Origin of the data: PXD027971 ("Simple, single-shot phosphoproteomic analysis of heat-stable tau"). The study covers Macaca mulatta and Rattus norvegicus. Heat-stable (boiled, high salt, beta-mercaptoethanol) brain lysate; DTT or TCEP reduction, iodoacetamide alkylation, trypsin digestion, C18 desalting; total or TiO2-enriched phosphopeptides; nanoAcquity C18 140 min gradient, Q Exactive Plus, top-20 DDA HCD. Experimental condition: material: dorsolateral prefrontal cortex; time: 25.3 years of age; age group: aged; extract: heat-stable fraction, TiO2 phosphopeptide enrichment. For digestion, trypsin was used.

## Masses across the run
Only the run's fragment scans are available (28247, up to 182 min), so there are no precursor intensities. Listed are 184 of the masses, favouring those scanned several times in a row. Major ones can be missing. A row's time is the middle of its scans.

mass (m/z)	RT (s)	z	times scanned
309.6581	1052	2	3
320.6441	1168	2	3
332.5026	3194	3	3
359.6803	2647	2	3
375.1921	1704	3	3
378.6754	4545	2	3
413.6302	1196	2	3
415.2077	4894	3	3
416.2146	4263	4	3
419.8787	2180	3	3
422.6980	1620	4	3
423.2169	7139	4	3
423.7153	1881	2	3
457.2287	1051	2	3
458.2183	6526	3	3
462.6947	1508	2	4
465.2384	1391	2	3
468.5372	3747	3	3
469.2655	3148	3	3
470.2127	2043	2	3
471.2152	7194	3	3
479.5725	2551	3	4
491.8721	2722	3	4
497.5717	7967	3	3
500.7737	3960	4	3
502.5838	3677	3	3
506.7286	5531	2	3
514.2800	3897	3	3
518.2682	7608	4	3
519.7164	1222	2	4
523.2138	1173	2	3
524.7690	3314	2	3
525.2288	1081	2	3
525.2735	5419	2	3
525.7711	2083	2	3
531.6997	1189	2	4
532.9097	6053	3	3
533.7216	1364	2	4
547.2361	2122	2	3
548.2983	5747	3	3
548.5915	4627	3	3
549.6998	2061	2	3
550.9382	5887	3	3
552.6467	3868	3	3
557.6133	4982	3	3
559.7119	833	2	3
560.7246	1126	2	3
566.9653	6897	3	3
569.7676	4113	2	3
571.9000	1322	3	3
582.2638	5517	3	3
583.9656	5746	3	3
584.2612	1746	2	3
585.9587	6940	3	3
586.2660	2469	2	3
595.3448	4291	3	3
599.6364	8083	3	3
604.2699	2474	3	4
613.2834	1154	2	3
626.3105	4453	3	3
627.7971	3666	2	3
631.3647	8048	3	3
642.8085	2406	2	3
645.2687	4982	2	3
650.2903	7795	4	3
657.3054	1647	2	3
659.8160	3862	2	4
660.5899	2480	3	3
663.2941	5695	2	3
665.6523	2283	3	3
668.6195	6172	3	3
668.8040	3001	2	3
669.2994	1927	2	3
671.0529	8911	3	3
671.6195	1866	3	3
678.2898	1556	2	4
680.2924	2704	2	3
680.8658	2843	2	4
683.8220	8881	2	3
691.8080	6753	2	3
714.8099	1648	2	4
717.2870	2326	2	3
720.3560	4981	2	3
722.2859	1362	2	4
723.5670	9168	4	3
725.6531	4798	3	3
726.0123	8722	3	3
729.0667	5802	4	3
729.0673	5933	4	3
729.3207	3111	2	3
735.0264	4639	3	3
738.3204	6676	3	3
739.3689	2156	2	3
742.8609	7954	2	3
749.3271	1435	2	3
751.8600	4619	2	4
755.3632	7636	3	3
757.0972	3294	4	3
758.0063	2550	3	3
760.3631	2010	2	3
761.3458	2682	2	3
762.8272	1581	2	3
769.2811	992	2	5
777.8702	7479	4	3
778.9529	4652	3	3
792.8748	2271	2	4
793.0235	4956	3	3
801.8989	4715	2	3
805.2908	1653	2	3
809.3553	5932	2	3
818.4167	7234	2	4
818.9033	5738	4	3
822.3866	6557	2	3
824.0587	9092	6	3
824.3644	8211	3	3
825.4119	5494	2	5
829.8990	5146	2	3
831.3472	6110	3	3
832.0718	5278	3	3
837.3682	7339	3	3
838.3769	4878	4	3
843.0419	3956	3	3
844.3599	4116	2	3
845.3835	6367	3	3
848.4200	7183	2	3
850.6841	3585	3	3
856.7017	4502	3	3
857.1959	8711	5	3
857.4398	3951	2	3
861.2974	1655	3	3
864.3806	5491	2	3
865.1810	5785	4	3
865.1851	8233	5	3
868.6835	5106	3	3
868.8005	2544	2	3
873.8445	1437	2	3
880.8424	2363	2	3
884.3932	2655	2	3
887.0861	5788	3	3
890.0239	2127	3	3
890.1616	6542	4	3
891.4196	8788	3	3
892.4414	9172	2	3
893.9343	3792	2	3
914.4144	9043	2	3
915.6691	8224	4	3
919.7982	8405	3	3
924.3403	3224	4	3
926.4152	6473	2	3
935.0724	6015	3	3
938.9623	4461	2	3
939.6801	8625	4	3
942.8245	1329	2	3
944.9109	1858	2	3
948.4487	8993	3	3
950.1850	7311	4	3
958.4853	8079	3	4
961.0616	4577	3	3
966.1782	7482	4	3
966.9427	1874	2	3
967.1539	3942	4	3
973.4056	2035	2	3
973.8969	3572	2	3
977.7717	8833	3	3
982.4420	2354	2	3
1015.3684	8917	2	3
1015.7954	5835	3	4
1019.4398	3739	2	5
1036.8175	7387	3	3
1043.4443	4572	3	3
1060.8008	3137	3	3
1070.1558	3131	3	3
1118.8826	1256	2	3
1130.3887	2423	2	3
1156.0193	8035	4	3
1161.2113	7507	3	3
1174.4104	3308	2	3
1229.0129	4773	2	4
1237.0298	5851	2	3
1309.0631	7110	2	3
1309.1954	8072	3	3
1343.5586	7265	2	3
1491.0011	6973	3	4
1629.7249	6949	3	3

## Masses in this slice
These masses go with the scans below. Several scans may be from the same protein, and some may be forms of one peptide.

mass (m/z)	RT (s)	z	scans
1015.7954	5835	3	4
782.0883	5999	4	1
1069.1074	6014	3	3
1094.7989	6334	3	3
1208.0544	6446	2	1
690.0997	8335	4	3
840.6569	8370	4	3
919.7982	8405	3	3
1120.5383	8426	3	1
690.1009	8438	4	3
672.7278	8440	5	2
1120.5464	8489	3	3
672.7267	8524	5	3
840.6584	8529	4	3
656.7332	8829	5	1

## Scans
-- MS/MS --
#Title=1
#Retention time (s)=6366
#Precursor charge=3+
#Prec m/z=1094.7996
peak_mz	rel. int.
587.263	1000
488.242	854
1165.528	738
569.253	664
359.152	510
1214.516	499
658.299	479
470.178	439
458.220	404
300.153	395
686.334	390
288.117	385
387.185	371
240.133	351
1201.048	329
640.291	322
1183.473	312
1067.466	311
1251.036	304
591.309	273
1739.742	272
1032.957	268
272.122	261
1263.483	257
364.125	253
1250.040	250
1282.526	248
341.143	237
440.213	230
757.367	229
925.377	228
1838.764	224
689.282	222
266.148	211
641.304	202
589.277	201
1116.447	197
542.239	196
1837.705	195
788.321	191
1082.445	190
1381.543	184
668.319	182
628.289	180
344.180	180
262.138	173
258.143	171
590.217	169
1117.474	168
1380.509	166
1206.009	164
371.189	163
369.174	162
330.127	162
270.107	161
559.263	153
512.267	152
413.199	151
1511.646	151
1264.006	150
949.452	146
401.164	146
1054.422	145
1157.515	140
Matched peaks: [(262.138, "y2 +DK"), (1380.509, "y11"), (1837.705, "y15"), (258.143, "b3 +VSA"), (387.185, "b4 +E"), (458.220, "b5 +A"), (587.263, "b6 +E"), (686.334, "b7 +V"), (757.367, "b8 +A"), (628.289, "y6-H3PO4"), (788.321, "y7-H3PO4"), (925.377, "y8-H3PO4"), (1054.422, "y9-H3PO4"), (1183.473, "y10-H3PO4"), (1282.526, "y11-H3PO4"), (1739.742, "y15-H3PO4"), (1032.957, "y18-H3PO4(2+)"), (1116.447, "y19-H3PO4(2+)"), (1214.516, "y21-H3PO4(2+)"), (1250.040, "y22-H3PO4(2+)"), (240.133, "b3-H2O"), (369.174, "b4-H2O"), (440.213, "b5-H2O"), (569.253, "b6-H2O"), (668.319, "b7-H2O"), (270.107, "SAE-H2O internal"), (272.122, "AEA internal"), (288.117, "SAE internal"), (300.153, "AEV internal"), (330.127, "EAE internal"), (341.143, "TQE-H2O internal"), (359.152, "TQE internal"), (364.125, "PVS(+79.97) internal"), (371.189, "AEVA internal"), (401.164, "AEAE internal"), (590.217, "PVS(+79.97)PE internal"), (689.282, "PVS(+79.97)PEV internal")]
Ranking:
- VSAEAEVAPVS(+79.97)PEVTQEVVEEHC(+57.02)AS(+79.97)PEDK	99%

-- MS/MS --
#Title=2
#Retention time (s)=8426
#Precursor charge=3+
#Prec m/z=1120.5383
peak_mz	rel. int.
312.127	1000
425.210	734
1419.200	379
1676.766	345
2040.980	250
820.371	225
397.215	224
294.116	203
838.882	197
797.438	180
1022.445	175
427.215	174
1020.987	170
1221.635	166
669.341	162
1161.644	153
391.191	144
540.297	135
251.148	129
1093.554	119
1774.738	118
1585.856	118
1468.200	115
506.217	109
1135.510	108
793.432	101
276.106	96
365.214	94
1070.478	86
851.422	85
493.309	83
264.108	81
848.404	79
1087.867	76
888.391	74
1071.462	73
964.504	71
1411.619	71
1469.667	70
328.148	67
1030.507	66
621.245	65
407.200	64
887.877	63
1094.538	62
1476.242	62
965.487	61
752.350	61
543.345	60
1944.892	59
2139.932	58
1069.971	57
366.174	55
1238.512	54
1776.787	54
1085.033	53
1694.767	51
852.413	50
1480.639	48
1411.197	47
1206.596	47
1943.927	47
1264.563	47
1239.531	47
Matched peaks: [(391.191, "y3 +SER"), (506.217, "y4 +D"), (621.245, "y5 +D"), (820.371, "y7 +AK"), (1022.445, "y9 +SD"), (1135.510, "y10 +I"), (1264.563, "y11 +E"), (1411.619, "y12 +F"), (1774.738, "y15 +PVS(+79.97)"), (887.877, "y15(2+)"), (1069.971, "y19(2+)"), (1468.200, "y26(2+)"), (312.127, "b3 +SSH"), (425.210, "b4 +L"), (752.350, "b7 +PTE"), (851.422, "b8 +V"), (964.504, "b9 +I"), (1093.554, "b10 +E"), (1221.635, "b11 +K"), (1585.856, "b15"), (793.432, "b15(2+)"), (366.174, "y6-H2O(2+)"), (1480.639, "y13-H3PO4"), (1676.766, "y15-H3PO4"), (838.882, "y15-H3PO4(2+)"), (1943.927, "y18-H3PO4"), (2040.980, "y19-H3PO4"), (1020.987, "y19-H3PO4(2+)"), (1085.033, "y20-H3PO4(2+)"), (294.116, "b3-H2O"), (407.200, "b4-H2O"), (1419.200, "b26-NH3(2+)"), (397.215, "a4"), (1087.867, "precursor-H3PO4(3+)"), (251.148, "HL internal"), (328.148, "PTE internal"), (365.214, "PPAV internal"), (427.215, "PTEV internal"), (540.297, "PTEVI internal"), (669.341, "PTEVIE internal"), (1070.478, "y19(2+)+i")]
Ranking:
- SSHLPTEVIEKPPAVPVS(+79.97)FEISDAKDDSER	99%

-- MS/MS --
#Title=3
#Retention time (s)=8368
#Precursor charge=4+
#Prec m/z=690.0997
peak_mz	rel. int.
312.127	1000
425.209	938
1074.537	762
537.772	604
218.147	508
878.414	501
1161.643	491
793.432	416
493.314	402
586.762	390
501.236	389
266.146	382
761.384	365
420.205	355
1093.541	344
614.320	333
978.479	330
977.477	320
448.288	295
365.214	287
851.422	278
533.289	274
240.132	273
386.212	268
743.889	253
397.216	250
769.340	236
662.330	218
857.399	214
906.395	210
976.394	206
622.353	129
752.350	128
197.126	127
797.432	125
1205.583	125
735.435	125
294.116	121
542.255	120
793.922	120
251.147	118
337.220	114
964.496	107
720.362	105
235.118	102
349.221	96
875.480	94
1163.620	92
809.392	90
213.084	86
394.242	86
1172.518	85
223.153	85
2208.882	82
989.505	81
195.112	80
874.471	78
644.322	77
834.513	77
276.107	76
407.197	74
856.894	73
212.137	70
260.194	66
Against scan 2, this peptide measures about 602.22 Da lighter. Shared peaks include scan 2's b3, b4, b7, b8, b9, b10 and b15(2+). Moved by the same mass: scan 2's y7 to 218.147 (y2 here), y10 to 533.289 (y5 here), y11 to 662.330 (y6 here), y12 to 809.392 (y7 here), y15 to 1172.518 (y10 here).
Matched peaks: [(218.147, "y2 +AK"), (420.205, "y4 +SD"), (533.289, "y5 +I"), (662.330, "y6 +E"), (809.392, "y7 +F"), (976.394, "y8 +S(+79.97)"), (1172.518, "y10 +PV"), (586.762, "y10(2+)"), (312.127, "b3 +SSH"), (425.209, "b4 +L"), (752.350, "b7 +PTE"), (851.422, "b8 +V"), (964.496, "b9 +I"), (1093.541, "b10 +E"), (743.889, "b14(2+)"), (793.432, "b15(2+) +V"), (644.322, "y6-H2O"), (878.414, "y8-H3PO4"), (977.477, "y9-H3PO4"), (1074.537, "y10-H3PO4"), (537.772, "y10-H3PO4(2+)"), (294.116, "b3-H2O"), (407.197, "b4-H2O"), (397.216, "a4"), (195.112, "PP internal"), (197.126, "VP internal"), (223.153, "HL-CO internal"), (251.147, "HL internal"), (266.146, "PPA internal"), (365.214, "PPAV internal"), (394.242, "KPPA internal"), (978.479, "y9-H3PO4+i")]
Ranking:
- SSHLPTEVIEKPPAVPVS(+79.97)FEISDAK	99%

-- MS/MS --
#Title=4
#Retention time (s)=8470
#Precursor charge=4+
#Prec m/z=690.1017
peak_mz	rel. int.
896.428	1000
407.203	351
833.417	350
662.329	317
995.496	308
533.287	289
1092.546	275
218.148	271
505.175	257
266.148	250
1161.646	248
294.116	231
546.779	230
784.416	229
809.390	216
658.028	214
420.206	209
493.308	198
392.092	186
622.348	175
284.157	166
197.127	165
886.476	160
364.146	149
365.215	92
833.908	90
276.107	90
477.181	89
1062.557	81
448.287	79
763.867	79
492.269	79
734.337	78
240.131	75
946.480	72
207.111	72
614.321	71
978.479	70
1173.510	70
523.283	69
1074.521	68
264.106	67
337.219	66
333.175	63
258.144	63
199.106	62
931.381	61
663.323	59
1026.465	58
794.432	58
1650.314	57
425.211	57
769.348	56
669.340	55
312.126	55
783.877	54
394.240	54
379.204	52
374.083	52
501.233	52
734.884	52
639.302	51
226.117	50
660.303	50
The same precursor as scan 3, but 2 min later. A modification may sit on another residue here, which would move the fragments between the two sites. Shared peaks include that scan's y2, y4, y5, y6 and y7.
Matched peaks: [(218.148, "y2 +AK"), (333.175, "y3 +D"), (420.206, "y4 +S"), (533.287, "y5 +I"), (662.329, "y6 +E"), (809.390, "y7 +F"), (896.428, "y8 +S"), (995.496, "y9 +V"), (1092.546, "y10 +P"), (546.779, "y10(2+)"), (392.092, "b3 +SS(+79.97)H"), (505.175, "b4 +L"), (931.381, "b8"), (1173.510, "b10 +IE"), (783.877, "b14(2+)"), (833.417, "b15(2+) +V"), (258.144, "y5-H2O(2+)"), (978.479, "y9-NH3"), (1074.521, "y10-H2O"), (294.116, "b3-H3PO4"), (374.083, "b3-H2O"), (407.203, "b4-H3PO4"), (734.337, "b7-H3PO4"), (946.480, "b9-H3PO4"), (1026.465, "b9-H2O"), (734.884, "b14-H3PO4(2+)"), (784.416, "b15-H3PO4(2+)"), (477.181, "a4"), (197.127, "VP internal"), (199.106, "PT internal"), (266.148, "PPA internal"), (284.157, "PVS internal"), (364.146, "SFE internal"), (365.215, "PPAV internal"), (394.240, "KPPA internal"), (669.340, "PTEVIE internal")]
Ranking:
- SS(+79.97)HLPTEVIEKPPAVPVSFEISDAK	55%
- S(+79.97)SHLPTEVIEKPPAVPVSFEISDAK	40%
Too few site-determining ions to place the modification firmly.

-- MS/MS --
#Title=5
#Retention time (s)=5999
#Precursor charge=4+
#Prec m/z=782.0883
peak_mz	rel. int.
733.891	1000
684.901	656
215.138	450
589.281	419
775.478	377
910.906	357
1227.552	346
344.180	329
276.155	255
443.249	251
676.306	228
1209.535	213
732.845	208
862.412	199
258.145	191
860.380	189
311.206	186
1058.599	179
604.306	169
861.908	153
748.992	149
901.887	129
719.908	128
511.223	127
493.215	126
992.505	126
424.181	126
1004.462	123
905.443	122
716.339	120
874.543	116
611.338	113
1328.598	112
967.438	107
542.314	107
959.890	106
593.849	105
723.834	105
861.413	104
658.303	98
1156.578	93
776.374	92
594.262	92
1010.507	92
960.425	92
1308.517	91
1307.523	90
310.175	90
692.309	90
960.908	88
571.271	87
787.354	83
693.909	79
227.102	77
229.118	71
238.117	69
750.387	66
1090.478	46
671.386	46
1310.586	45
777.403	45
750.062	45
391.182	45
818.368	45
Matched peaks: [(276.155, "y2 +EK"), (391.182, "y3 +D"), (589.281, "y5 +PT"), (676.306, "y6 +S"), (967.438, "y8 +YQ"), (1227.552, "y10 +PY"), (1328.598, "y11 +T"), (959.890, "y17(2+)"), (215.138, "b2 +TL"), (344.180, "b3 +E"), (443.249, "b4 +V"), (542.314, "b5 +V"), (258.145, "y2-H2O"), (571.271, "y5-H2O"), (658.303, "y6-H2O"), (1209.535, "y10-H2O"), (1310.586, "y11-H2O"), (860.380, "y16-H3PO4(2+)"), (910.906, "y17-H3PO4(2+)"), (611.338, "b6-H3PO4"), (1010.507, "b10-H3PO4"), (1090.478, "b10-H2O"), (229.118, "EV internal")]
Ranking:
- TLEVVS(+79.97)PSQSVTGS(+79.97)AGHTPYYQSPTDEK	60%
- TLEVVS(+79.97)PSQSVTGSAGHT(+79.97)PYYQSPTDEK	20%
- TLEVVSPS(+79.97)QSVTGS(+79.97)AGHTPYYQSPTDEK	10%
Too few site-determining ions to place the modification firmly.

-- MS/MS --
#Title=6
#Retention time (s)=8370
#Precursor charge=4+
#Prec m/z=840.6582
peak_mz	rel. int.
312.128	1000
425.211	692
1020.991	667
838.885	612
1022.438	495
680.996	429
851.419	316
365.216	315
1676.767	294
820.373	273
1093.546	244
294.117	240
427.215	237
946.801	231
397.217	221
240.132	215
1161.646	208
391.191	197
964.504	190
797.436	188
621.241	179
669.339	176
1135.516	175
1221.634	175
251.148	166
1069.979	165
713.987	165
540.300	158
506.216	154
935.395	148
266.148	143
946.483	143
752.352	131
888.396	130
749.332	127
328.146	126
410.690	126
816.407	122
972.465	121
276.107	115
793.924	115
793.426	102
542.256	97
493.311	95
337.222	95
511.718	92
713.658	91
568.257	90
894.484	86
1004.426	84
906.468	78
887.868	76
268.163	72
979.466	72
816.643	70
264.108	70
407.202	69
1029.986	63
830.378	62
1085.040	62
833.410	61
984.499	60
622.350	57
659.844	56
Same neutral mass as scan 2, at another charge. The peaks in common include scan 2's y3, y4, y5, y7, y9, y10, y15(2+) and y19(2+).
Matched peaks: [(391.191, "y3 +SER"), (506.216, "y4 +D"), (621.241, "y5 +D"), (749.332, "y6 +K"), (820.373, "y7 +A"), (410.690, "y7(2+)"), (935.395, "y8 +D"), (1022.438, "y9 +S"), (511.718, "y9(2+)"), (1135.516, "y10 +I"), (568.257, "y10(2+)"), (887.868, "y15(2+)"), (1069.979, "y19(2+)"), (713.658, "y19(3+)"), (312.128, "b3 +SSH"), (425.211, "b4 +L"), (752.352, "b7 +PTE"), (851.419, "b8 +V"), (964.504, "b9 +I"), (1093.546, "b10 +E"), (1221.634, "b11 +K"), (659.844, "b12(2+) +P"), (793.426, "b15(2+) +PAV"), (1004.426, "y9-H2O"), (1676.767, "y15-H3PO4"), (838.885, "y15-H3PO4(2+)"), (972.465, "y18-H3PO4(2+)"), (1020.991, "y19-H3PO4(2+)"), (1085.040, "y20-H3PO4(2+)"), (294.117, "b3-H2O"), (407.202, "b4-H2O"), (833.410, "b8-H2O"), (946.483, "b9-H2O"), (397.217, "a4"), (251.148, "HL internal"), (266.148, "PPA internal"), (268.163, "PAV internal"), (328.146, "PTE internal"), (365.216, "PPAV internal"), (427.215, "PTEV internal"), (540.300, "PTEVI internal"), (669.339, "PTEVIE internal"), (713.987, "y19(3+)+i"), (793.924, "b15(2+)+i")]
Ranking:
- SSHLPTEVIEKPPAVPVS(+79.97)FEISDAKDDSER	99%

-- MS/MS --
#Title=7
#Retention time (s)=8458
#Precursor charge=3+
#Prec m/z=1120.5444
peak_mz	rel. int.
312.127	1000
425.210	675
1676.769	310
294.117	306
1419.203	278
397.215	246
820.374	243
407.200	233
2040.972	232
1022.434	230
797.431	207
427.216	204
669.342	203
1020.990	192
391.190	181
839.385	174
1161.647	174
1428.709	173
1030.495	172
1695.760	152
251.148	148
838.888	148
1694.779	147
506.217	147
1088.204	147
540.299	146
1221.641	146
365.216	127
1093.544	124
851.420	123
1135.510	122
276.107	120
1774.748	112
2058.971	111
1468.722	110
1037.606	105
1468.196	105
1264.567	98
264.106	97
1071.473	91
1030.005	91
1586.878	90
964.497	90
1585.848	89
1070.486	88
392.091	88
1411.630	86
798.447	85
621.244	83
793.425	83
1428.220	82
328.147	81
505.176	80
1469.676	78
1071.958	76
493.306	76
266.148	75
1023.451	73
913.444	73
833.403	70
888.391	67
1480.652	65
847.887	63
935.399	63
Same neutral mass as scan 6, at another charge. Recurring here: scan 6's b15(2+), y3, y4, y5, y7, y8, y9 and y10.
Matched peaks: [(391.190, "y3 +SER"), (506.217, "y4 +D"), (621.244, "y5 +D"), (820.374, "y7 +AK"), (935.399, "y8 +D"), (1022.434, "y9 +S"), (1135.510, "y10 +I"), (1264.567, "y11 +E"), (1411.630, "y12 +F"), (1774.748, "y15 +PVS(+79.97)"), (1468.196, "y26(2+)"), (312.127, "b3 +SSH"), (425.210, "b4 +L"), (851.420, "b8"), (964.497, "b9 +I"), (1093.544, "b10 +E"), (1221.641, "b11 +K"), (1585.848, "b15"), (793.425, "b15(2+)"), (1480.652, "y13-H3PO4"), (1676.769, "y15-H3PO4"), (838.888, "y15-H3PO4(2+)"), (2040.972, "y19-H3PO4"), (1020.990, "y19-H3PO4(2+)"), (294.117, "b3-H2O"), (407.200, "b4-H2O"), (833.403, "b8-H2O"), (397.215, "a4"), (251.148, "HL internal"), (266.148, "PPA internal"), (328.147, "PTE internal"), (365.216, "PPAV internal"), (427.216, "PTEV internal"), (540.299, "PTEVI internal"), (669.342, "PTEVIE internal"), (839.385, "y15-H3PO4(2+)+i")]
Ranking:
- SSHLPTEVIEKPPAVPVS(+79.97)FEISDAKDDSER	99%

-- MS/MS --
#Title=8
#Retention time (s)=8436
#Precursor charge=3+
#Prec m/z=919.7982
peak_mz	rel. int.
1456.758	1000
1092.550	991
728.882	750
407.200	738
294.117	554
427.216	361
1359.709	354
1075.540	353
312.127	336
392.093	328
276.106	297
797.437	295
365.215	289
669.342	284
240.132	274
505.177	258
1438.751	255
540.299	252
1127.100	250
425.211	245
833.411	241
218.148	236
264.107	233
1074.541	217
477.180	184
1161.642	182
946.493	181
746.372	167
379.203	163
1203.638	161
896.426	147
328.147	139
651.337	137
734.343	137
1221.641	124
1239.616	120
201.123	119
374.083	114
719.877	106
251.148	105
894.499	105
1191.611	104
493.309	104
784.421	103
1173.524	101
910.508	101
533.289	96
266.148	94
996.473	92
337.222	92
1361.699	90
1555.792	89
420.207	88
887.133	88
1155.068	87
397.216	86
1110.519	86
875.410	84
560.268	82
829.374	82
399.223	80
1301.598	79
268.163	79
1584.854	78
Same neutral mass as scan 3, at another charge. A modification may sit on another residue here, which would move the fragments between the two sites. Recurring here: scan 3's y2, y4 and y5.
Matched peaks: [(218.148, "y2 +AK"), (420.207, "y4 +SD"), (533.289, "y5 +I"), (896.426, "y8 +SFE"), (1092.550, "y10 +PV"), (1191.611, "y11 +V"), (1359.709, "y13 +PA"), (1456.758, "y14 +P"), (728.882, "y14(2+)"), (1584.854, "y15 +K"), (1127.100, "y21(2+)"), (392.093, "b3 +S(+79.97)SH"), (505.177, "b4 +L"), (1301.598, "b11"), (833.411, "b15(2+)"), (201.123, "y2-NH3"), (1074.541, "y10-H2O"), (1438.751, "y14-H2O"), (719.877, "y14-H2O(2+)"), (294.117, "b3-H3PO4"), (374.083, "b3-H2O"), (407.200, "b4-H3PO4"), (734.343, "b7-H3PO4"), (946.493, "b9-H3PO4"), (1075.540, "b10-H3PO4"), (1203.638, "b11-H3PO4"), (784.421, "b15-H3PO4(2+)"), (477.180, "a4"), (887.133, "precursor-H3PO4(3+)"), (251.148, "HL internal"), (266.148, "PPA internal"), (268.163, "PAV internal"), (328.147, "PTE internal"), (365.215, "PPAV internal"), (427.216, "PTEV internal"), (540.299, "PTEVI internal"), (560.268, "PVSFE internal"), (669.342, "PTEVIE internal")]
Ranking:
- S(+79.97)SHLPTEVIEKPPAVPVSFEISDAK	90%
- SS(+79.97)HLPTEVIEKPPAVPVSFEISDAK	10%
Too few site-determining ions to place the modification firmly.

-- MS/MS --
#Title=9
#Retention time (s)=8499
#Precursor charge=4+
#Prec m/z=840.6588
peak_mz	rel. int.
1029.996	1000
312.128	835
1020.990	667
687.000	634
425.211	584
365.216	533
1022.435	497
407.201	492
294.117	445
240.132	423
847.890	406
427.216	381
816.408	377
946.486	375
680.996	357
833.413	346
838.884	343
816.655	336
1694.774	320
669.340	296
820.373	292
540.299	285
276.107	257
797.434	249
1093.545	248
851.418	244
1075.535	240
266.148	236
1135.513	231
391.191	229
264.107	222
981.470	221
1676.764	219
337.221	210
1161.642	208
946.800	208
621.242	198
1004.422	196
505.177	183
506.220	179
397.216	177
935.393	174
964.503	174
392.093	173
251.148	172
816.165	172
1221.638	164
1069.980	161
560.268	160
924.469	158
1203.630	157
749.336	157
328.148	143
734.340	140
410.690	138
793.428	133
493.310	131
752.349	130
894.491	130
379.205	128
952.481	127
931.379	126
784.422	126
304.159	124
Same precursor as scan 6, but 2 min later. The peaks in common include that scan's y5, y6, y7, y7(2+), y8, y9, y10 and y19(2+).
Matched peaks: [(304.159, "y2 +ER"), (391.191, "y3 +S"), (506.220, "y4 +D"), (621.242, "y5 +D"), (749.336, "y6 +K"), (820.373, "y7 +A"), (410.690, "y7(2+)"), (935.393, "y8 +D"), (1022.435, "y9 +S"), (1135.513, "y10 +I"), (1069.980, "y19(2+)"), (312.128, "b3 +SSH"), (425.211, "b4 +L"), (752.349, "b7 +PTE"), (851.418, "b8 +V"), (964.503, "b9 +I"), (1093.545, "b10 +E"), (1221.638, "b11 +K"), (793.428, "b15(2+)"), (1004.422, "y9-H2O"), (1676.764, "y15-H3PO4"), (838.884, "y15-H3PO4(2+)"), (1020.990, "y19-H3PO4(2+)"), (294.117, "b3-H2O"), (407.201, "b4-H2O"), (734.340, "b7-H2O"), (833.413, "b8-H2O"), (946.486, "b9-H2O"), (1075.535, "b10-H2O"), (1203.630, "b11-H2O"), (784.422, "b15-H2O(2+)"), (397.216, "a4"), (251.148, "HL internal"), (266.148, "PPA internal"), (328.148, "PTE internal"), (365.216, "PPAV internal"), (427.216, "PTEV internal"), (540.299, "PTEVI internal"), (669.340, "PTEVIE internal")]
Ranking:
- SSHLPTEVIEKPPAVPVS(+79.97)FEISDAKDDSER	95%

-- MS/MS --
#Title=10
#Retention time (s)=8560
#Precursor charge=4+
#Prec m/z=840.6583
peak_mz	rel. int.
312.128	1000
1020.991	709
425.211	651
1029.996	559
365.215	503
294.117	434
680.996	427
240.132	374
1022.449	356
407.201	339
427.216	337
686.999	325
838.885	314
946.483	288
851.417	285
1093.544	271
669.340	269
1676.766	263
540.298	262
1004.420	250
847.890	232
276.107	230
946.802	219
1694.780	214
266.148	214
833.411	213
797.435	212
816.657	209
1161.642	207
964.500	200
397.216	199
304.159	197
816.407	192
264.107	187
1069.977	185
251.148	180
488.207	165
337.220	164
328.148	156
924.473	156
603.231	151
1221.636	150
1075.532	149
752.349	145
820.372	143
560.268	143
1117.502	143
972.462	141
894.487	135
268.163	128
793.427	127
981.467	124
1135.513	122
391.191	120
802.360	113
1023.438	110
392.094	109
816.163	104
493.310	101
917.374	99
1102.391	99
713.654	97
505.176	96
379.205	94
The same precursor as scan 6, but 3 min later. A modification may sit on another residue here, which would move the fragments between the two sites. The peaks in common include scan 6's b9, b10, b11, b15(2+), y3, y7, y19(2+) and y19(3+).
Matched peaks: [(304.159, "y2 +ER"), (391.191, "y3 +S"), (820.372, "y7"), (1102.391, "y9 +S(+79.97)D"), (1069.977, "y19(2+)"), (713.654, "y19(3+)"), (312.128, "b3 +SSH"), (425.211, "b4 +L"), (752.349, "b7 +PTE"), (851.417, "b8 +V"), (964.500, "b9 +I"), (1093.544, "b10 +E"), (1221.636, "b11 +K"), (793.427, "b15(2+)"), (488.207, "y4-H2O"), (603.231, "y5-H2O"), (802.360, "y7-H2O"), (1004.420, "y9-H3PO4"), (1117.502, "y10-H3PO4"), (1676.766, "y15-H3PO4"), (838.885, "y15-H3PO4(2+)"), (972.462, "y18-H3PO4(2+)"), (1020.991, "y19-H3PO4(2+)"), (294.117, "b3-H2O"), (407.201, "b4-H2O"), (833.411, "b8-H2O"), (946.483, "b9-H2O"), (1075.532, "b10-H2O"), (397.216, "a4"), (816.163, "precursor-H3PO4(4+)"), (251.148, "HL internal"), (266.148, "PPA internal"), (268.163, "PAV internal"), (328.148, "PTE internal"), (365.215, "PPAV internal"), (427.216, "PTEV internal"), (540.298, "PTEVI internal"), (560.268, "PVSFE internal"), (669.340, "PTEVIE internal"), (816.407, "precursor-H3PO4(4+)+i"), (816.657, "precursor-H3PO4(4+)+2i")]
Ranking:
- SSHLPTEVIEKPPAVPVSFEIS(+79.97)DAKDDSER	60%
- SSHLPTEVIEKPPAVPVSFEISDAKDDS(+79.97)ER	35%
Too few site-determining ions to place the modification firmly.

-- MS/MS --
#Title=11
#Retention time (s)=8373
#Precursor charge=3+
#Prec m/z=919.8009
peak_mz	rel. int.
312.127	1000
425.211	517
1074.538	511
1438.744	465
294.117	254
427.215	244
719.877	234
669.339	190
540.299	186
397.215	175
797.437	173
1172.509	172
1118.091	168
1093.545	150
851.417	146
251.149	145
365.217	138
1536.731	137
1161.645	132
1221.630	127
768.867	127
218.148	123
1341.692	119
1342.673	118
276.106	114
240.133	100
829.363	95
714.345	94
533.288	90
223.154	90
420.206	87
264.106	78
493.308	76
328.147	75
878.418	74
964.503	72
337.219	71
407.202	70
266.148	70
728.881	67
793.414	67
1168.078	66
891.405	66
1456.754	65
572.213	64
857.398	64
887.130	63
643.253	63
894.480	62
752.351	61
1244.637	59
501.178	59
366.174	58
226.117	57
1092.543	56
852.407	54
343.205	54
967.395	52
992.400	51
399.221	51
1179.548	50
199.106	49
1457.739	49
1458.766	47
The same precursor as scan 8. A modification may sit on another residue here, which would move the fragments between the two sites. Recurring here: that scan's y2, y4 and y5.
Matched peaks: [(218.148, "y2 +AK"), (420.206, "y4 +SD"), (533.288, "y5 +I"), (1172.509, "y10"), (1536.731, "y14"), (768.867, "y14(2+)"), (312.127, "b3 +SSH"), (425.211, "b4 +L"), (752.351, "b7 +PTE"), (851.417, "b8 +V"), (964.503, "b9 +I"), (1093.545, "b10 +E"), (1221.630, "b11 +K"), (878.418, "y8-H3PO4"), (1074.538, "y10-H3PO4"), (1244.637, "y12-H3PO4"), (1341.692, "y13-H3PO4"), (1438.744, "y14-H3PO4"), (719.877, "y14-H3PO4(2+)"), (1118.091, "y21-H3PO4(2+)"), (294.117, "b3-H2O"), (407.202, "b4-H2O"), (397.215, "a4"), (887.130, "precursor-H3PO4(3+)"), (199.106, "PT internal"), (223.154, "HL-CO internal"), (251.149, "HL internal"), (266.148, "PPA internal"), (328.147, "PTE internal"), (365.217, "PPAV internal"), (427.215, "PTEV internal"), (540.299, "PTEVI internal"), (669.339, "PTEVIE internal")]
Ranking:
- SSHLPTEVIEKPPAVPVS(+79.97)FEISDAK	99%

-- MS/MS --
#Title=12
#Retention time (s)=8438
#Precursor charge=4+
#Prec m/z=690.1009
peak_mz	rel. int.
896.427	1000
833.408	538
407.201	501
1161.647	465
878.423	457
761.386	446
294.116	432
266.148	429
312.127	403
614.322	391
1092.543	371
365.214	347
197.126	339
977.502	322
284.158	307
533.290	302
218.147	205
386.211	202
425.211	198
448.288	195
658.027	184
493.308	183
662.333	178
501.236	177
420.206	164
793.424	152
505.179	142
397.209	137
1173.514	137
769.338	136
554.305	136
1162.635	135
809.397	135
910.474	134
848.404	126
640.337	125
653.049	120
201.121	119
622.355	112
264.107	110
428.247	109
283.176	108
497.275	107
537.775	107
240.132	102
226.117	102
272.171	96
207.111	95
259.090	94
The same neutral mass as scan 8, at another charge and at about the same time. A modification may sit on another residue here, which would move the fragments between the two sites. Shared peaks include scan 8's b15(2+), y2, y4, y5, y8 and y10.
Matched peaks: [(218.147, "y2 +AK"), (420.206, "y4 +SD"), (533.290, "y5 +I"), (662.333, "y6 +E"), (809.397, "y7 +F"), (896.427, "y8 +S"), (1092.543, "y10 +PV"), (312.127, "b3 +SSH"), (425.211, "b4 +L"), (1173.514, "b10"), (833.408, "b15(2+)"), (201.121, "y2-NH3"), (878.423, "y8-H2O"), (537.775, "y10-H2O(2+)"), (294.116, "b3-H2O"), (407.201, "b4-H2O"), (197.126, "VP internal"), (266.148, "PPA internal"), (284.158, "PVS internal"), (365.214, "PPAV internal")]
Ranking:
- SSHLPT(+79.97)EVIEKPPAVPVSFEISDAK	55%
- S(+79.97)SHLPTEVIEKPPAVPVSFEISDAK	20%
- SS(+79.97)HLPTEVIEKPPAVPVSFEISDAK	15%
Too few site-determining ions to place the modification firmly.

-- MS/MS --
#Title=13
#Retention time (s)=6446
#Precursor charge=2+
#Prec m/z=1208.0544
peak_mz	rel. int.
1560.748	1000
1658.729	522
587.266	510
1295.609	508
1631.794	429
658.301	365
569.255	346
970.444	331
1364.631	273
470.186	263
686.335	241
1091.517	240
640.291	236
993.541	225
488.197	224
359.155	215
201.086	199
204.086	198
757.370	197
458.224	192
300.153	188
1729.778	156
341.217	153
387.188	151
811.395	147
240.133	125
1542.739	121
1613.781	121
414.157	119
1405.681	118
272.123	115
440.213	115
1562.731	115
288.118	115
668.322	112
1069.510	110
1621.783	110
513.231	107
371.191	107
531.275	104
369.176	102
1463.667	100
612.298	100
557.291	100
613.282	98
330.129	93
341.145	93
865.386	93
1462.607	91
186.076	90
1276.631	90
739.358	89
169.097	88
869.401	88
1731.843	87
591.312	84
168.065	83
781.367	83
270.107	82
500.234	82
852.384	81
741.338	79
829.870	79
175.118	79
Relative to scan 1, this peptide measures about 867.28 Da lighter. Shared peaks include that scan's b4, b5, b6, b7 and b8. Shifted by that mass: scan 1's y11 to 513.231 (y4 here), y15 to 970.444 (y8 here).
Matched peaks: [(414.157, "y3 +EEH"), (513.231, "y4 +V"), (612.298, "y5 +V"), (741.338, "y6 +E"), (869.401, "y7 +Q"), (970.444, "y8 +T"), (1069.510, "y9 +V"), (1295.609, "y11 +PE"), (1462.607, "y12 +S(+79.97)"), (1658.729, "y14 +PV"), (829.870, "y14(2+)"), (1729.778, "y15 +A"), (865.386, "y15(2+)"), (387.188, "b4"), (458.224, "b5 +A"), (587.266, "b6 +E"), (686.335, "b7 +V"), (757.370, "b8 +A"), (852.384, "y7-NH3"), (1364.631, "y12-H3PO4"), (1560.748, "y14-H3PO4"), (1631.794, "y15-H3PO4"), (169.097, "b2-H2O"), (240.133, "b3-H2O"), (369.176, "b4-H2O"), (440.213, "b5-H2O"), (569.255, "b6-H2O"), (668.322, "b7-H2O"), (739.358, "b8-H2O"), (201.086, "AE internal"), (270.107, "SAE-H2O internal"), (272.123, "AEA internal"), (288.118, "SAE internal"), (300.153, "AEV internal"), (330.129, "EAE internal"), (341.145, "TQE-H2O internal"), (359.155, "TQE internal"), (371.191, "AEVA internal")]
Ranking:
- VSAEAEVAPVS(+79.97)PEVTQEVVEEH	99%

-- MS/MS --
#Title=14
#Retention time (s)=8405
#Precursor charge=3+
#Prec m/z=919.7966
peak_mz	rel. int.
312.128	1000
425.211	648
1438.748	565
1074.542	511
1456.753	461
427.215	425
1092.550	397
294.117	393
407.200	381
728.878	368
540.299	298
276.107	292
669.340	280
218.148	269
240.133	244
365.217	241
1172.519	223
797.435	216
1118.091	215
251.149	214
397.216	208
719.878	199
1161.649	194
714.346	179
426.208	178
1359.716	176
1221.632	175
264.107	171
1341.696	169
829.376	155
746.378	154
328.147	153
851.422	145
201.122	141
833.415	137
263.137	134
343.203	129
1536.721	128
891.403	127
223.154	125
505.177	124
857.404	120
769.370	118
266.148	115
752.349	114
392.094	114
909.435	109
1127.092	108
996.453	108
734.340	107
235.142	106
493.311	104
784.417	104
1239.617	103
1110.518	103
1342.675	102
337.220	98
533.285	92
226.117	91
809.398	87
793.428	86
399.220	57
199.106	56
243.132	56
Same neutral mass as scan 3, at another charge. The peaks in common include scan 3's b4, b7, b8, b15(2+), y2, y5, y7 and y10.
Matched peaks: [(218.148, "y2 +AK"), (533.285, "y5 +ISD"), (809.398, "y7 +FE"), (1172.519, "y10 +PVS(+79.97)"), (1536.721, "y14"), (312.128, "b3 +SSH"), (425.211, "b4 +L"), (752.349, "b7 +PTE"), (851.422, "b8 +V"), (426.208, "b8(2+)"), (1221.632, "b11 +IEK"), (793.428, "b15(2+)"), (201.122, "y2-NH3"), (1074.542, "y10-H3PO4"), (1341.696, "y13-H3PO4"), (1438.748, "y14-H3PO4"), (719.878, "y14-H3PO4(2+)"), (1118.091, "y21-H3PO4(2+)"), (294.117, "b3-H2O"), (407.200, "b4-H2O"), (734.340, "b7-H2O"), (833.415, "b8-H2O"), (784.417, "b15-H2O(2+)"), (397.216, "a4"), (199.106, "PT internal"), (223.154, "HL-CO internal"), (243.132, "IE internal"), (251.149, "HL internal"), (266.148, "PPA internal"), (328.147, "PTE internal"), (365.217, "PPAV internal"), (427.215, "PTEV internal"), (540.299, "PTEVI internal"), (669.340, "PTEVIE internal")]
Ranking:
- SSHLPTEVIEKPPAVPVS(+79.97)FEISDAK	90%

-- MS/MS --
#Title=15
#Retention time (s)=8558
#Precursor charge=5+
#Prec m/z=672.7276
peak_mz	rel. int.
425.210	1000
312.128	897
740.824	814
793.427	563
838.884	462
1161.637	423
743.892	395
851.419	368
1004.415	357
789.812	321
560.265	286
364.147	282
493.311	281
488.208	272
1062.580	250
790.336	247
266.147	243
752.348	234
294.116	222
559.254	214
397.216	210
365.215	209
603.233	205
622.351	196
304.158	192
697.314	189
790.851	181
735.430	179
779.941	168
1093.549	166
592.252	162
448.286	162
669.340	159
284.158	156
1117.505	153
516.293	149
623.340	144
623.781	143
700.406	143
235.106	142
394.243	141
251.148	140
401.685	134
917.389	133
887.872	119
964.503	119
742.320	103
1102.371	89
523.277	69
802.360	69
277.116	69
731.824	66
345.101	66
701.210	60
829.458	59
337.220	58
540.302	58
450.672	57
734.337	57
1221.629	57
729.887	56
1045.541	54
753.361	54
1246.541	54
The same neutral mass as scan 6, at another charge, but 3 min later. A modification may sit on another residue here, which would move the fragments between the two sites. The peaks in common include that scan's b4, b7, b8, b9, b10, b11, b15(2+) and y15(2+).
Matched peaks: [(304.158, "y2 +ER"), (701.210, "y5 +DDS(+79.97)"), (450.672, "y7(2+) +AK"), (789.812, "y13(2+)"), (887.872, "y15(2+) +PV"), (592.252, "y15(3+)"), (312.128, "b3 +SSH"), (425.210, "b4 +L"), (752.348, "b7 +PTE"), (851.419, "b8 +V"), (964.503, "b9 +I"), (1093.549, "b10 +E"), (1221.629, "b11 +K"), (743.892, "b14(2+) +PPA"), (793.427, "b15(2+) +V"), (488.208, "y4-H3PO4"), (603.233, "y5-H3PO4"), (802.360, "y7-H3PO4"), (401.685, "y7-H3PO4(2+)"), (917.389, "y8-H3PO4"), (1004.415, "y9-H3PO4"), (1117.505, "y10-H3PO4"), (559.254, "y10-H3PO4(2+)"), (1246.541, "y11-H3PO4"), (623.781, "y11-H3PO4(2+)"), (697.314, "y12-H3PO4(2+)"), (740.824, "y13-H3PO4(2+)"), (838.884, "y15-H3PO4(2+)"), (294.116, "b3-H2O"), (734.337, "b7-H2O"), (397.216, "a4"), (235.106, "SF internal"), (251.148, "HL internal"), (266.147, "PPA internal"), (277.116, "FE internal"), (284.158, "PVS internal"), (364.147, "SFE internal"), (365.215, "PPAV internal"), (394.243, "KPPA internal"), (560.265, "PVSFE internal"), (669.340, "PTEVIE internal")]
Ranking:
- SSHLPTEVIEKPPAVPVSFEISDAKDDS(+79.97)ER	99%

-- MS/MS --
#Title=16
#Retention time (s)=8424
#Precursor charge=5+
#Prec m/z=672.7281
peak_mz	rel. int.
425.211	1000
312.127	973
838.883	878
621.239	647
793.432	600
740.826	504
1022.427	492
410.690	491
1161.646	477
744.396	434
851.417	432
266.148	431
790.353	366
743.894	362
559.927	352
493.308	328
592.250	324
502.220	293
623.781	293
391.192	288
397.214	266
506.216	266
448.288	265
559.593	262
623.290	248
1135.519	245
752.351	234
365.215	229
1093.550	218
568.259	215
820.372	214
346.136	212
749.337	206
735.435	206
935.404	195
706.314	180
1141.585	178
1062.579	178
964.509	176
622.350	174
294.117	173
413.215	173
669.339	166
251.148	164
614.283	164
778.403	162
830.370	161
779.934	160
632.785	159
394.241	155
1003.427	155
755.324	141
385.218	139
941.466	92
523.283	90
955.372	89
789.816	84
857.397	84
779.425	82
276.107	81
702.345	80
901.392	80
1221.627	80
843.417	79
The same neutral mass as scan 6, in a different charge state. Recurring here: scan 6's y5, y6, y7, y7(2+), y8, y9, y10 and y10(2+).
Matched peaks: [(391.192, "y3 +SER"), (506.216, "y4 +D"), (621.239, "y5 +D"), (749.337, "y6 +K"), (820.372, "y7 +A"), (410.690, "y7(2+)"), (935.404, "y8 +D"), (1022.427, "y9 +S"), (1135.519, "y10 +I"), (568.259, "y10(2+)"), (632.785, "y11(2+) +E"), (706.314, "y12(2+) +F"), (789.816, "y13(2+) +S(+79.97)"), (592.250, "y15(3+) +PV"), (312.127, "b3 +SSH"), (425.211, "b4 +L"), (752.351, "b7 +PTE"), (851.417, "b8 +V"), (964.509, "b9 +I"), (1093.550, "b10 +E"), (1221.627, "b11 +K"), (743.894, "b14(2+) +PPA"), (793.432, "b15(2+) +V"), (623.781, "y11-H2O(2+)"), (740.826, "y13-H3PO4(2+)"), (790.353, "y14-H3PO4(2+)"), (838.883, "y15-H3PO4(2+)"), (294.117, "b3-H2O"), (397.214, "a4"), (251.148, "HL internal"), (266.148, "PPA internal"), (365.215, "PPAV internal"), (394.241, "KPPA internal"), (669.339, "PTEVIE internal"), (744.396, "b14(2+)+i")]
Ranking:
- SSHLPTEVIEKPPAVPVS(+79.97)FEISDAKDDSER	99%

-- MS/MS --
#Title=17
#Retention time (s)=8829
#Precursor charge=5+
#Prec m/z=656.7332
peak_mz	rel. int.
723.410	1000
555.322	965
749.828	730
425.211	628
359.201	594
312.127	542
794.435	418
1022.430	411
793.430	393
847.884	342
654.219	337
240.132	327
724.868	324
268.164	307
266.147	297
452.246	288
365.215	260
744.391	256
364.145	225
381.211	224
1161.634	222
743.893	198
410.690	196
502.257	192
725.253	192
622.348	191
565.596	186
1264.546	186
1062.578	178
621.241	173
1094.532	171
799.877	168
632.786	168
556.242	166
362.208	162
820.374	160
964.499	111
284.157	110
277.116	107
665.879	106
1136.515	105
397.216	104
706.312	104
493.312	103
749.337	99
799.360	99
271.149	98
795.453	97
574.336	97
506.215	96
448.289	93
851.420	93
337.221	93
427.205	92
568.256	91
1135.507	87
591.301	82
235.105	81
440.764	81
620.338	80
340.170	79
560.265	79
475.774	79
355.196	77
Relative to scan 2, the neutral mass is about 79.96 Da lighter. Recurring here: that scan's b9, b15(2+), y4, y5, y7, y9, y10 and y11. Moved by the same mass, divided by the ion's charge: scan 2's y15(2+) to 847.884.
Matched peaks: [(506.215, "y4"), (621.241, "y5 +D"), (749.337, "y6 +K"), (820.374, "y7 +A"), (410.690, "y7(2+)"), (1022.430, "y9 +SD"), (1135.507, "y10 +I"), (568.256, "y10(2+)"), (1264.546, "y11 +E"), (632.786, "y11(2+)"), (706.312, "y12(2+) +F"), (749.828, "y13(2+) +S"), (799.360, "y14(2+) +V"), (847.884, "y15(2+) +P"), (565.596, "y15(3+)"), (312.127, "b3 +SSH"), (425.211, "b4 +L"), (851.420, "b8"), (964.499, "b9 +I"), (743.893, "b14(2+)"), (793.430, "b15(2+) +V"), (397.216, "a4"), (266.147, "PPA internal"), (268.164, "PAV internal"), (284.157, "PVS internal"), (355.196, "EKP internal"), (364.145, "SFE internal"), (365.215, "PPAV internal"), (452.246, "EKPP internal"), (560.265, "PVSFE internal"), (744.391, "b14(2+)+i"), (1136.515, "y10+i")]
Ranking:
- SSHLPTEVIEKPPAVPVSFEISDAKDDSER	99%

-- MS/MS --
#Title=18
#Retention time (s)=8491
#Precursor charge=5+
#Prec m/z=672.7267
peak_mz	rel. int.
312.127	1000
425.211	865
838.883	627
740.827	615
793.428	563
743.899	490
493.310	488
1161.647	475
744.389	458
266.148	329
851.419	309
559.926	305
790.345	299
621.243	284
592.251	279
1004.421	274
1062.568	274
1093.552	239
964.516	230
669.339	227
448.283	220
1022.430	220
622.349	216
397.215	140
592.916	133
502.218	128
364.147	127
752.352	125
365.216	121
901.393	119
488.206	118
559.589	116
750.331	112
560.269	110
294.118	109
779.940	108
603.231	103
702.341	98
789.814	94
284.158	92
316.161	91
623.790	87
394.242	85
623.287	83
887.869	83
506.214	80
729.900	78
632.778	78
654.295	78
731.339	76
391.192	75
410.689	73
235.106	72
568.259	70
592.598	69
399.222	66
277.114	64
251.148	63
Same neutral mass as scan 2, in a different charge state. Recurring here: scan 2's b9, b10, b15(2+), y3, y4, y5, y9 and y15(2+).
Matched peaks: [(391.192, "y3 +SER"), (506.214, "y4 +D"), (621.243, "y5 +D"), (410.689, "y7(2+) +AK"), (1022.430, "y9 +SD"), (568.259, "y10(2+) +I"), (632.778, "y11(2+) +E"), (789.814, "y13(2+) +S(+79.97)F"), (887.869, "y15(2+) +PV"), (592.251, "y15(3+)"), (312.127, "b3 +SSH"), (425.211, "b4 +L"), (752.352, "b7 +PTE"), (851.419, "b8 +V"), (964.516, "b9 +I"), (1093.552, "b10 +E"), (743.899, "b14(2+)"), (793.428, "b15(2+) +V"), (488.206, "y4-H2O"), (603.231, "y5-H2O"), (1004.421, "y9-H2O"), (740.827, "y13-H3PO4(2+)"), (838.883, "y15-H3PO4(2+)"), (294.118, "b3-H2O"), (397.215, "a4"), (251.148, "HL internal"), (266.148, "PPA internal"), (277.114, "FE internal"), (365.216, "PPAV internal"), (394.242, "KPPA internal"), (669.339, "PTEVIE internal")]
Ranking:
- SSHLPTEVIEKPPAVPVS(+79.97)FEISDAKDDSER	98%

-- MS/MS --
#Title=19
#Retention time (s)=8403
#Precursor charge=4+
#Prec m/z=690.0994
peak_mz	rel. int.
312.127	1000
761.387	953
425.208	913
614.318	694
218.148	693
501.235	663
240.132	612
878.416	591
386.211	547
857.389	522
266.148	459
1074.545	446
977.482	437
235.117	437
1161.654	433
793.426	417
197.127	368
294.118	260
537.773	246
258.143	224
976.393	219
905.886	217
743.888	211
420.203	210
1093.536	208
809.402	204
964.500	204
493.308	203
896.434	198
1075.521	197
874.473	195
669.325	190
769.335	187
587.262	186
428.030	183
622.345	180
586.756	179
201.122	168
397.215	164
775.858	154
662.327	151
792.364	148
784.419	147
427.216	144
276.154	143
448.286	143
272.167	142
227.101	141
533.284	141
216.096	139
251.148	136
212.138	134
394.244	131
The same neutral mass as scan 14, in a different charge state and at about the same time. Recurring here: scan 14's b3, b4, b15(2+), y2, y5 and y7.
Matched peaks: [(218.148, "y2 +AK"), (420.203, "y4 +SD"), (533.284, "y5 +I"), (662.327, "y6 +E"), (809.402, "y7 +F"), (976.393, "y8 +S(+79.97)"), (586.756, "y10(2+) +PV"), (312.127, "b3 +SSH"), (425.208, "b4 +L"), (964.500, "b9"), (1093.536, "b10 +E"), (743.888, "b14(2+)"), (793.426, "b15(2+) +V"), (201.122, "y2-NH3"), (258.143, "y5-H2O(2+)"), (792.364, "y7-NH3"), (878.416, "y8-H3PO4"), (977.482, "y9-H3PO4"), (1074.545, "y10-H3PO4"), (537.773, "y10-H3PO4(2+)"), (294.118, "b3-H2O"), (1075.521, "b10-H2O"), (784.419, "b15-H2O(2+)"), (397.215, "a4"), (197.127, "VP internal"), (251.148, "HL internal"), (266.148, "PPA internal"), (427.216, "PTEV internal"), (587.262, "y10(2+)+i")]
Ranking:
- SSHLPTEVIEKPPAVPVS(+79.97)FEISDAK	99%

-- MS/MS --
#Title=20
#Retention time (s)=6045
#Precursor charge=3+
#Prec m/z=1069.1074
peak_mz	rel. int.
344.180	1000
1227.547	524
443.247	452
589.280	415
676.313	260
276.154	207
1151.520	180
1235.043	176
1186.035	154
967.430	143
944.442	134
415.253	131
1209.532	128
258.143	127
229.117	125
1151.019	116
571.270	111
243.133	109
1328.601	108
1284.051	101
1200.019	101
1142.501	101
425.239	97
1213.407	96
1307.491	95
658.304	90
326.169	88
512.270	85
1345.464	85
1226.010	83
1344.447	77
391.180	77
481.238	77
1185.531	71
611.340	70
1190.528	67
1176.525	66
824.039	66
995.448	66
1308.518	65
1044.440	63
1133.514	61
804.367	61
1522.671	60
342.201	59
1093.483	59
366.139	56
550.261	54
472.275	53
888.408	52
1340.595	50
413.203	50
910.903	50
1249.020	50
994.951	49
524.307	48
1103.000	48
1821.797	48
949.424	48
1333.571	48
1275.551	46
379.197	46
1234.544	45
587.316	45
Matched peaks: [(276.154, "y2 +EK"), (391.180, "y3 +D"), (589.280, "y5 +PT"), (676.313, "y6 +S"), (804.367, "y7 +Q"), (967.430, "y8 +Y"), (1227.547, "y10 +PY"), (1328.601, "y11 +T"), (1522.671, "y13 +GH"), (344.180, "b3 +TLE"), (443.247, "b4 +V"), (258.143, "y2-H2O"), (571.270, "y5-H2O"), (658.304, "y6-H2O"), (949.424, "y8-H2O"), (1209.532, "y10-H2O"), (910.903, "y17-H3PO4(2+)"), (326.169, "b3-H2O"), (425.239, "b4-H2O"), (524.307, "b5-H2O"), (611.340, "b6-H3PO4"), (415.253, "a4"), (229.117, "EV internal"), (243.133, "LE internal"), (342.201, "LEV internal"), (366.139, "VVS(+79.97) internal")]
Ranking:
- TLEVVS(+79.97)PS(+79.97)QSVT(+79.97)GSAGHTPYYQSPTDEK	20%
- TLEVVS(+79.97)PS(+79.97)QSVTGS(+79.97)AGHTPYYQSPTDEK	20%
- TLEVVS(+79.97)PSQS(+79.97)VT(+79.97)GSAGHTPYYQSPTDEK	20%
- TLEVVS(+79.97)PSQS(+79.97)VTGS(+79.97)AGHTPYYQSPTDEK	20%
Too few site-determining ions to place the modification firmly.

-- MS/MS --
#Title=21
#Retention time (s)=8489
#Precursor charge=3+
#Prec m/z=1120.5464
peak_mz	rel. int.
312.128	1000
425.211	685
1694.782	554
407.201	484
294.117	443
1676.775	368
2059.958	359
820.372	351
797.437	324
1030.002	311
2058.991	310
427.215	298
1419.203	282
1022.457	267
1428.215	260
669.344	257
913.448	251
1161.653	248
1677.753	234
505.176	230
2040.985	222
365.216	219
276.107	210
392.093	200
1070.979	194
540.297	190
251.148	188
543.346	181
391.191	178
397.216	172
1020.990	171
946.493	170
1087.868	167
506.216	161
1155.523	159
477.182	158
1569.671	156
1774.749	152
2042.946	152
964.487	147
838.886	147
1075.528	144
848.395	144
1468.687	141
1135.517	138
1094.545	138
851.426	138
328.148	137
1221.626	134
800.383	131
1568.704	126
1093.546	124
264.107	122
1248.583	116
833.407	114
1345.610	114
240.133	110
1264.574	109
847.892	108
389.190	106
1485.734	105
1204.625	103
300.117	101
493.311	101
The same precursor as scan 7. Recurring here: scan 7's b10, b11, y3, y4, y7, y10, y11 and y15.
Matched peaks: [(391.191, "y3 +SER"), (506.216, "y4 +D"), (820.372, "y7 +AKD"), (1135.517, "y10 +ISD"), (1264.574, "y11 +E"), (1774.749, "y15"), (312.128, "b3 +SSH"), (425.211, "b4 +L"), (851.426, "b8"), (1093.546, "b10 +IE"), (1221.626, "b11 +K"), (1676.775, "y15-H3PO4"), (838.886, "y15-H3PO4(2+)"), (2040.985, "y19-H3PO4"), (1020.990, "y19-H3PO4(2+)"), (294.117, "b3-H2O"), (407.201, "b4-H2O"), (833.407, "b8-H2O"), (946.493, "b9-H2O"), (1075.528, "b10-H2O"), (1204.625, "b11-NH3"), (397.216, "a4"), (1087.868, "precursor-H3PO4(3+)"), (251.148, "HL internal"), (328.148, "PTE internal"), (365.216, "PPAV internal"), (427.215, "PTEV internal"), (540.297, "PTEVI internal"), (669.344, "PTEVIE internal"), (1094.545, "b10+i")]
Ranking:
- SSHLPTEVIEKPPAVPVS(+79.97)FEISDAKDDSER	80%
- S(+79.97)SHLPTEVIEKPPAVPVSFEISDAKDDSER	5%
Too few site-determining ions to place the modification firmly.

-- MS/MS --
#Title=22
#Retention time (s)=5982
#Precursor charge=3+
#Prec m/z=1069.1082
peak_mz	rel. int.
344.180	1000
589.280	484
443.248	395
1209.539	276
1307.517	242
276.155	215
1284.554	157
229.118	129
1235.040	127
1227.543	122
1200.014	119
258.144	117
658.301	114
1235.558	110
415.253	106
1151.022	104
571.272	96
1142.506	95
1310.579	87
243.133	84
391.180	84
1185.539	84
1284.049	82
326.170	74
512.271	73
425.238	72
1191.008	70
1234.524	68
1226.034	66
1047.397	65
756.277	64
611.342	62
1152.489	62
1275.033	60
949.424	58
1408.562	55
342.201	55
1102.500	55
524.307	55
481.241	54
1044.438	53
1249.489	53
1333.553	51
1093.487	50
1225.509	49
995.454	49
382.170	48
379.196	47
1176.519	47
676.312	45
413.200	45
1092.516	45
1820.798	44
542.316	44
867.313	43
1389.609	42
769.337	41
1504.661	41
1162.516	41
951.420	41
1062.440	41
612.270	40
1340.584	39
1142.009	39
Matched peaks: [(276.155, "y2 +EK"), (391.180, "y3 +D"), (589.280, "y5 +PT"), (756.277, "y6 +S(+79.97)"), (1047.397, "y8 +YQ"), (1307.517, "y10 +PY"), (1408.562, "y11 +T"), (344.180, "b3 +TLE"), (443.248, "b4 +V"), (542.316, "b5 +V"), (1225.509, "b22(2+)"), (258.144, "y2-H2O"), (571.272, "y5-H2O"), (658.301, "y6-H3PO4"), (867.313, "y7-NH3"), (949.424, "y8-H3PO4"), (1209.539, "y10-H3PO4"), (1310.579, "y11-H3PO4"), (1504.661, "y13-H3PO4"), (1820.798, "y17-H3PO4"), (1044.438, "y19-NH3(2+)"), (1200.014, "y22-H3PO4(2+)"), (326.170, "b3-H2O"), (425.238, "b4-H2O"), (524.307, "b5-H2O"), (611.342, "b6-H3PO4"), (1152.489, "b21-H2O(2+)"), (1176.519, "b22-H3PO4(2+)"), (415.253, "a4"), (229.118, "EV internal"), (243.133, "LE internal"), (342.201, "LEV internal")]
Ranking:
- TLEVVS(+79.97)PS(+79.97)QSVTGSAGHTPYYQS(+79.97)PTDEK	50%
- TLEVVS(+79.97)PSQS(+79.97)VTGSAGHTPYYQS(+79.97)PTDEK	35%
Too few site-determining ions to place the modification firmly.

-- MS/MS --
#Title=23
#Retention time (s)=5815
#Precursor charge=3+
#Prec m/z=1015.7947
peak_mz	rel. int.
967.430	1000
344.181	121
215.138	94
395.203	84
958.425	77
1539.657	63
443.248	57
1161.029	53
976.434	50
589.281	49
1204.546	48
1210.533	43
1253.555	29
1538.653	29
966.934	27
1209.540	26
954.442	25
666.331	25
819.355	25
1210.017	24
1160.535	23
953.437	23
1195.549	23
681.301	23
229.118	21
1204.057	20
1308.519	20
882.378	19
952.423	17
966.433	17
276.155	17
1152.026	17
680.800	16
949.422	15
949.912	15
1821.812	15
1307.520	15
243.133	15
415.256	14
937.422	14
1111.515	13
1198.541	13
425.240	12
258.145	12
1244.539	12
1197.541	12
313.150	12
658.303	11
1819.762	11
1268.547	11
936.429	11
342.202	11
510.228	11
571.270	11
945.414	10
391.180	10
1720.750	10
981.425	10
Matched peaks: [(276.155, "y2 +EK"), (391.180, "y3 +D"), (589.281, "y5 +PT"), (1307.520, "y10"), (215.138, "b2 +TL"), (344.181, "b3 +E"), (443.248, "b4 +V"), (258.145, "y2-H2O"), (571.270, "y5-H2O"), (658.303, "y6-H3PO4"), (949.422, "y8-H3PO4"), (1209.540, "y10-H3PO4"), (425.240, "b4-H2O"), (415.256, "a4"), (1308.519, "y10+i")]
Ranking:
- TLEVVSPSQSVTGSAGHTPYYQS(+79.97)PTDEK	90%

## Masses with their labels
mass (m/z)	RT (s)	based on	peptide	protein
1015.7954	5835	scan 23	TLEVVSPSQSVTGSAGHTPYYQS(+79.97)PTDEK	Microtubule-associated protein 1B (G7MU92)
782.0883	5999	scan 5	TLEVVS(+79.97)PSQSVTGS(+79.97)AGHTPYYQSPTDEK (site uncertain)	Microtubule-associated protein 1B (G7MU92)
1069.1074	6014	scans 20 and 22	TLEVVS(+79.97)PS(+79.97)QSVTGSAGHTPYYQS(+79.97)PTDEK (site uncertain)	Microtubule-associated protein 1B (G7MU92)
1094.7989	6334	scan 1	VSAEAEVAPVS(+79.97)PEVTQEVVEEHC(+57.02)AS(+79.97)PEDK	Microtubule-associated protein 1B (G7MU92)
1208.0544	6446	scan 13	VSAEAEVAPVS(+79.97)PEVTQEVVEEH	Microtubule-associated protein 1B (G7MU92)
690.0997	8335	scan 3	SSHLPTEVIEKPPAVPVS(+79.97)FEISDAK	Microtubule-associated protein 1B (G7MU92)
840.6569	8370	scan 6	SSHLPTEVIEKPPAVPVS(+79.97)FEISDAKDDSER	Microtubule-associated protein 1B (G7MU92)
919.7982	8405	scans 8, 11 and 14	SSHLPTEVIEKPPAVPVS(+79.97)FEISDAK	Microtubule-associated protein 1B (G7MU92)
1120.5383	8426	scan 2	SSHLPTEVIEKPPAVPVS(+79.97)FEISDAKDDSER	Microtubule-associated protein 1B (G7MU92)
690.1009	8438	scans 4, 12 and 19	SSHLPTEVIEKPPAVPVS(+79.97)FEISDAK	Microtubule-associated protein 1B (G7MU92)
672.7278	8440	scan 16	SSHLPTEVIEKPPAVPVS(+79.97)FEISDAKDDSER	Microtubule-associated protein 1B (G7MU92)
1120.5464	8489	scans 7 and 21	SSHLPTEVIEKPPAVPVS(+79.97)FEISDAKDDSER	Microtubule-associated protein 1B (G7MU92)
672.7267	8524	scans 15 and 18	SSHLPTEVIEKPPAVPVSFEISDAKDDS(+79.97)ER	Microtubule-associated protein 1B (G7MU92)
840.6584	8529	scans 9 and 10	SSHLPTEVIEKPPAVPVS(+79.97)FEISDAKDDSER	Microtubule-associated protein 1B (G7MU92)
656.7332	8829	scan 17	SSHLPTEVIEKPPAVPVSFEISDAKDDSER	Microtubule-associated protein 1B (G7MU92)

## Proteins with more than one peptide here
- Scans 1, 2, 3, 4, 5, 6, 7, 8, 9, 10, 11, 12, 13, 14, 15, 16, 17, 18, 19, 21, 22 and 23: 5 peptides of Microtubule-associated protein 1B (EGK_16567, G7MU92). These scans cover residues 1288-1374 of its 2468 residues. Scan 20 may belong here too.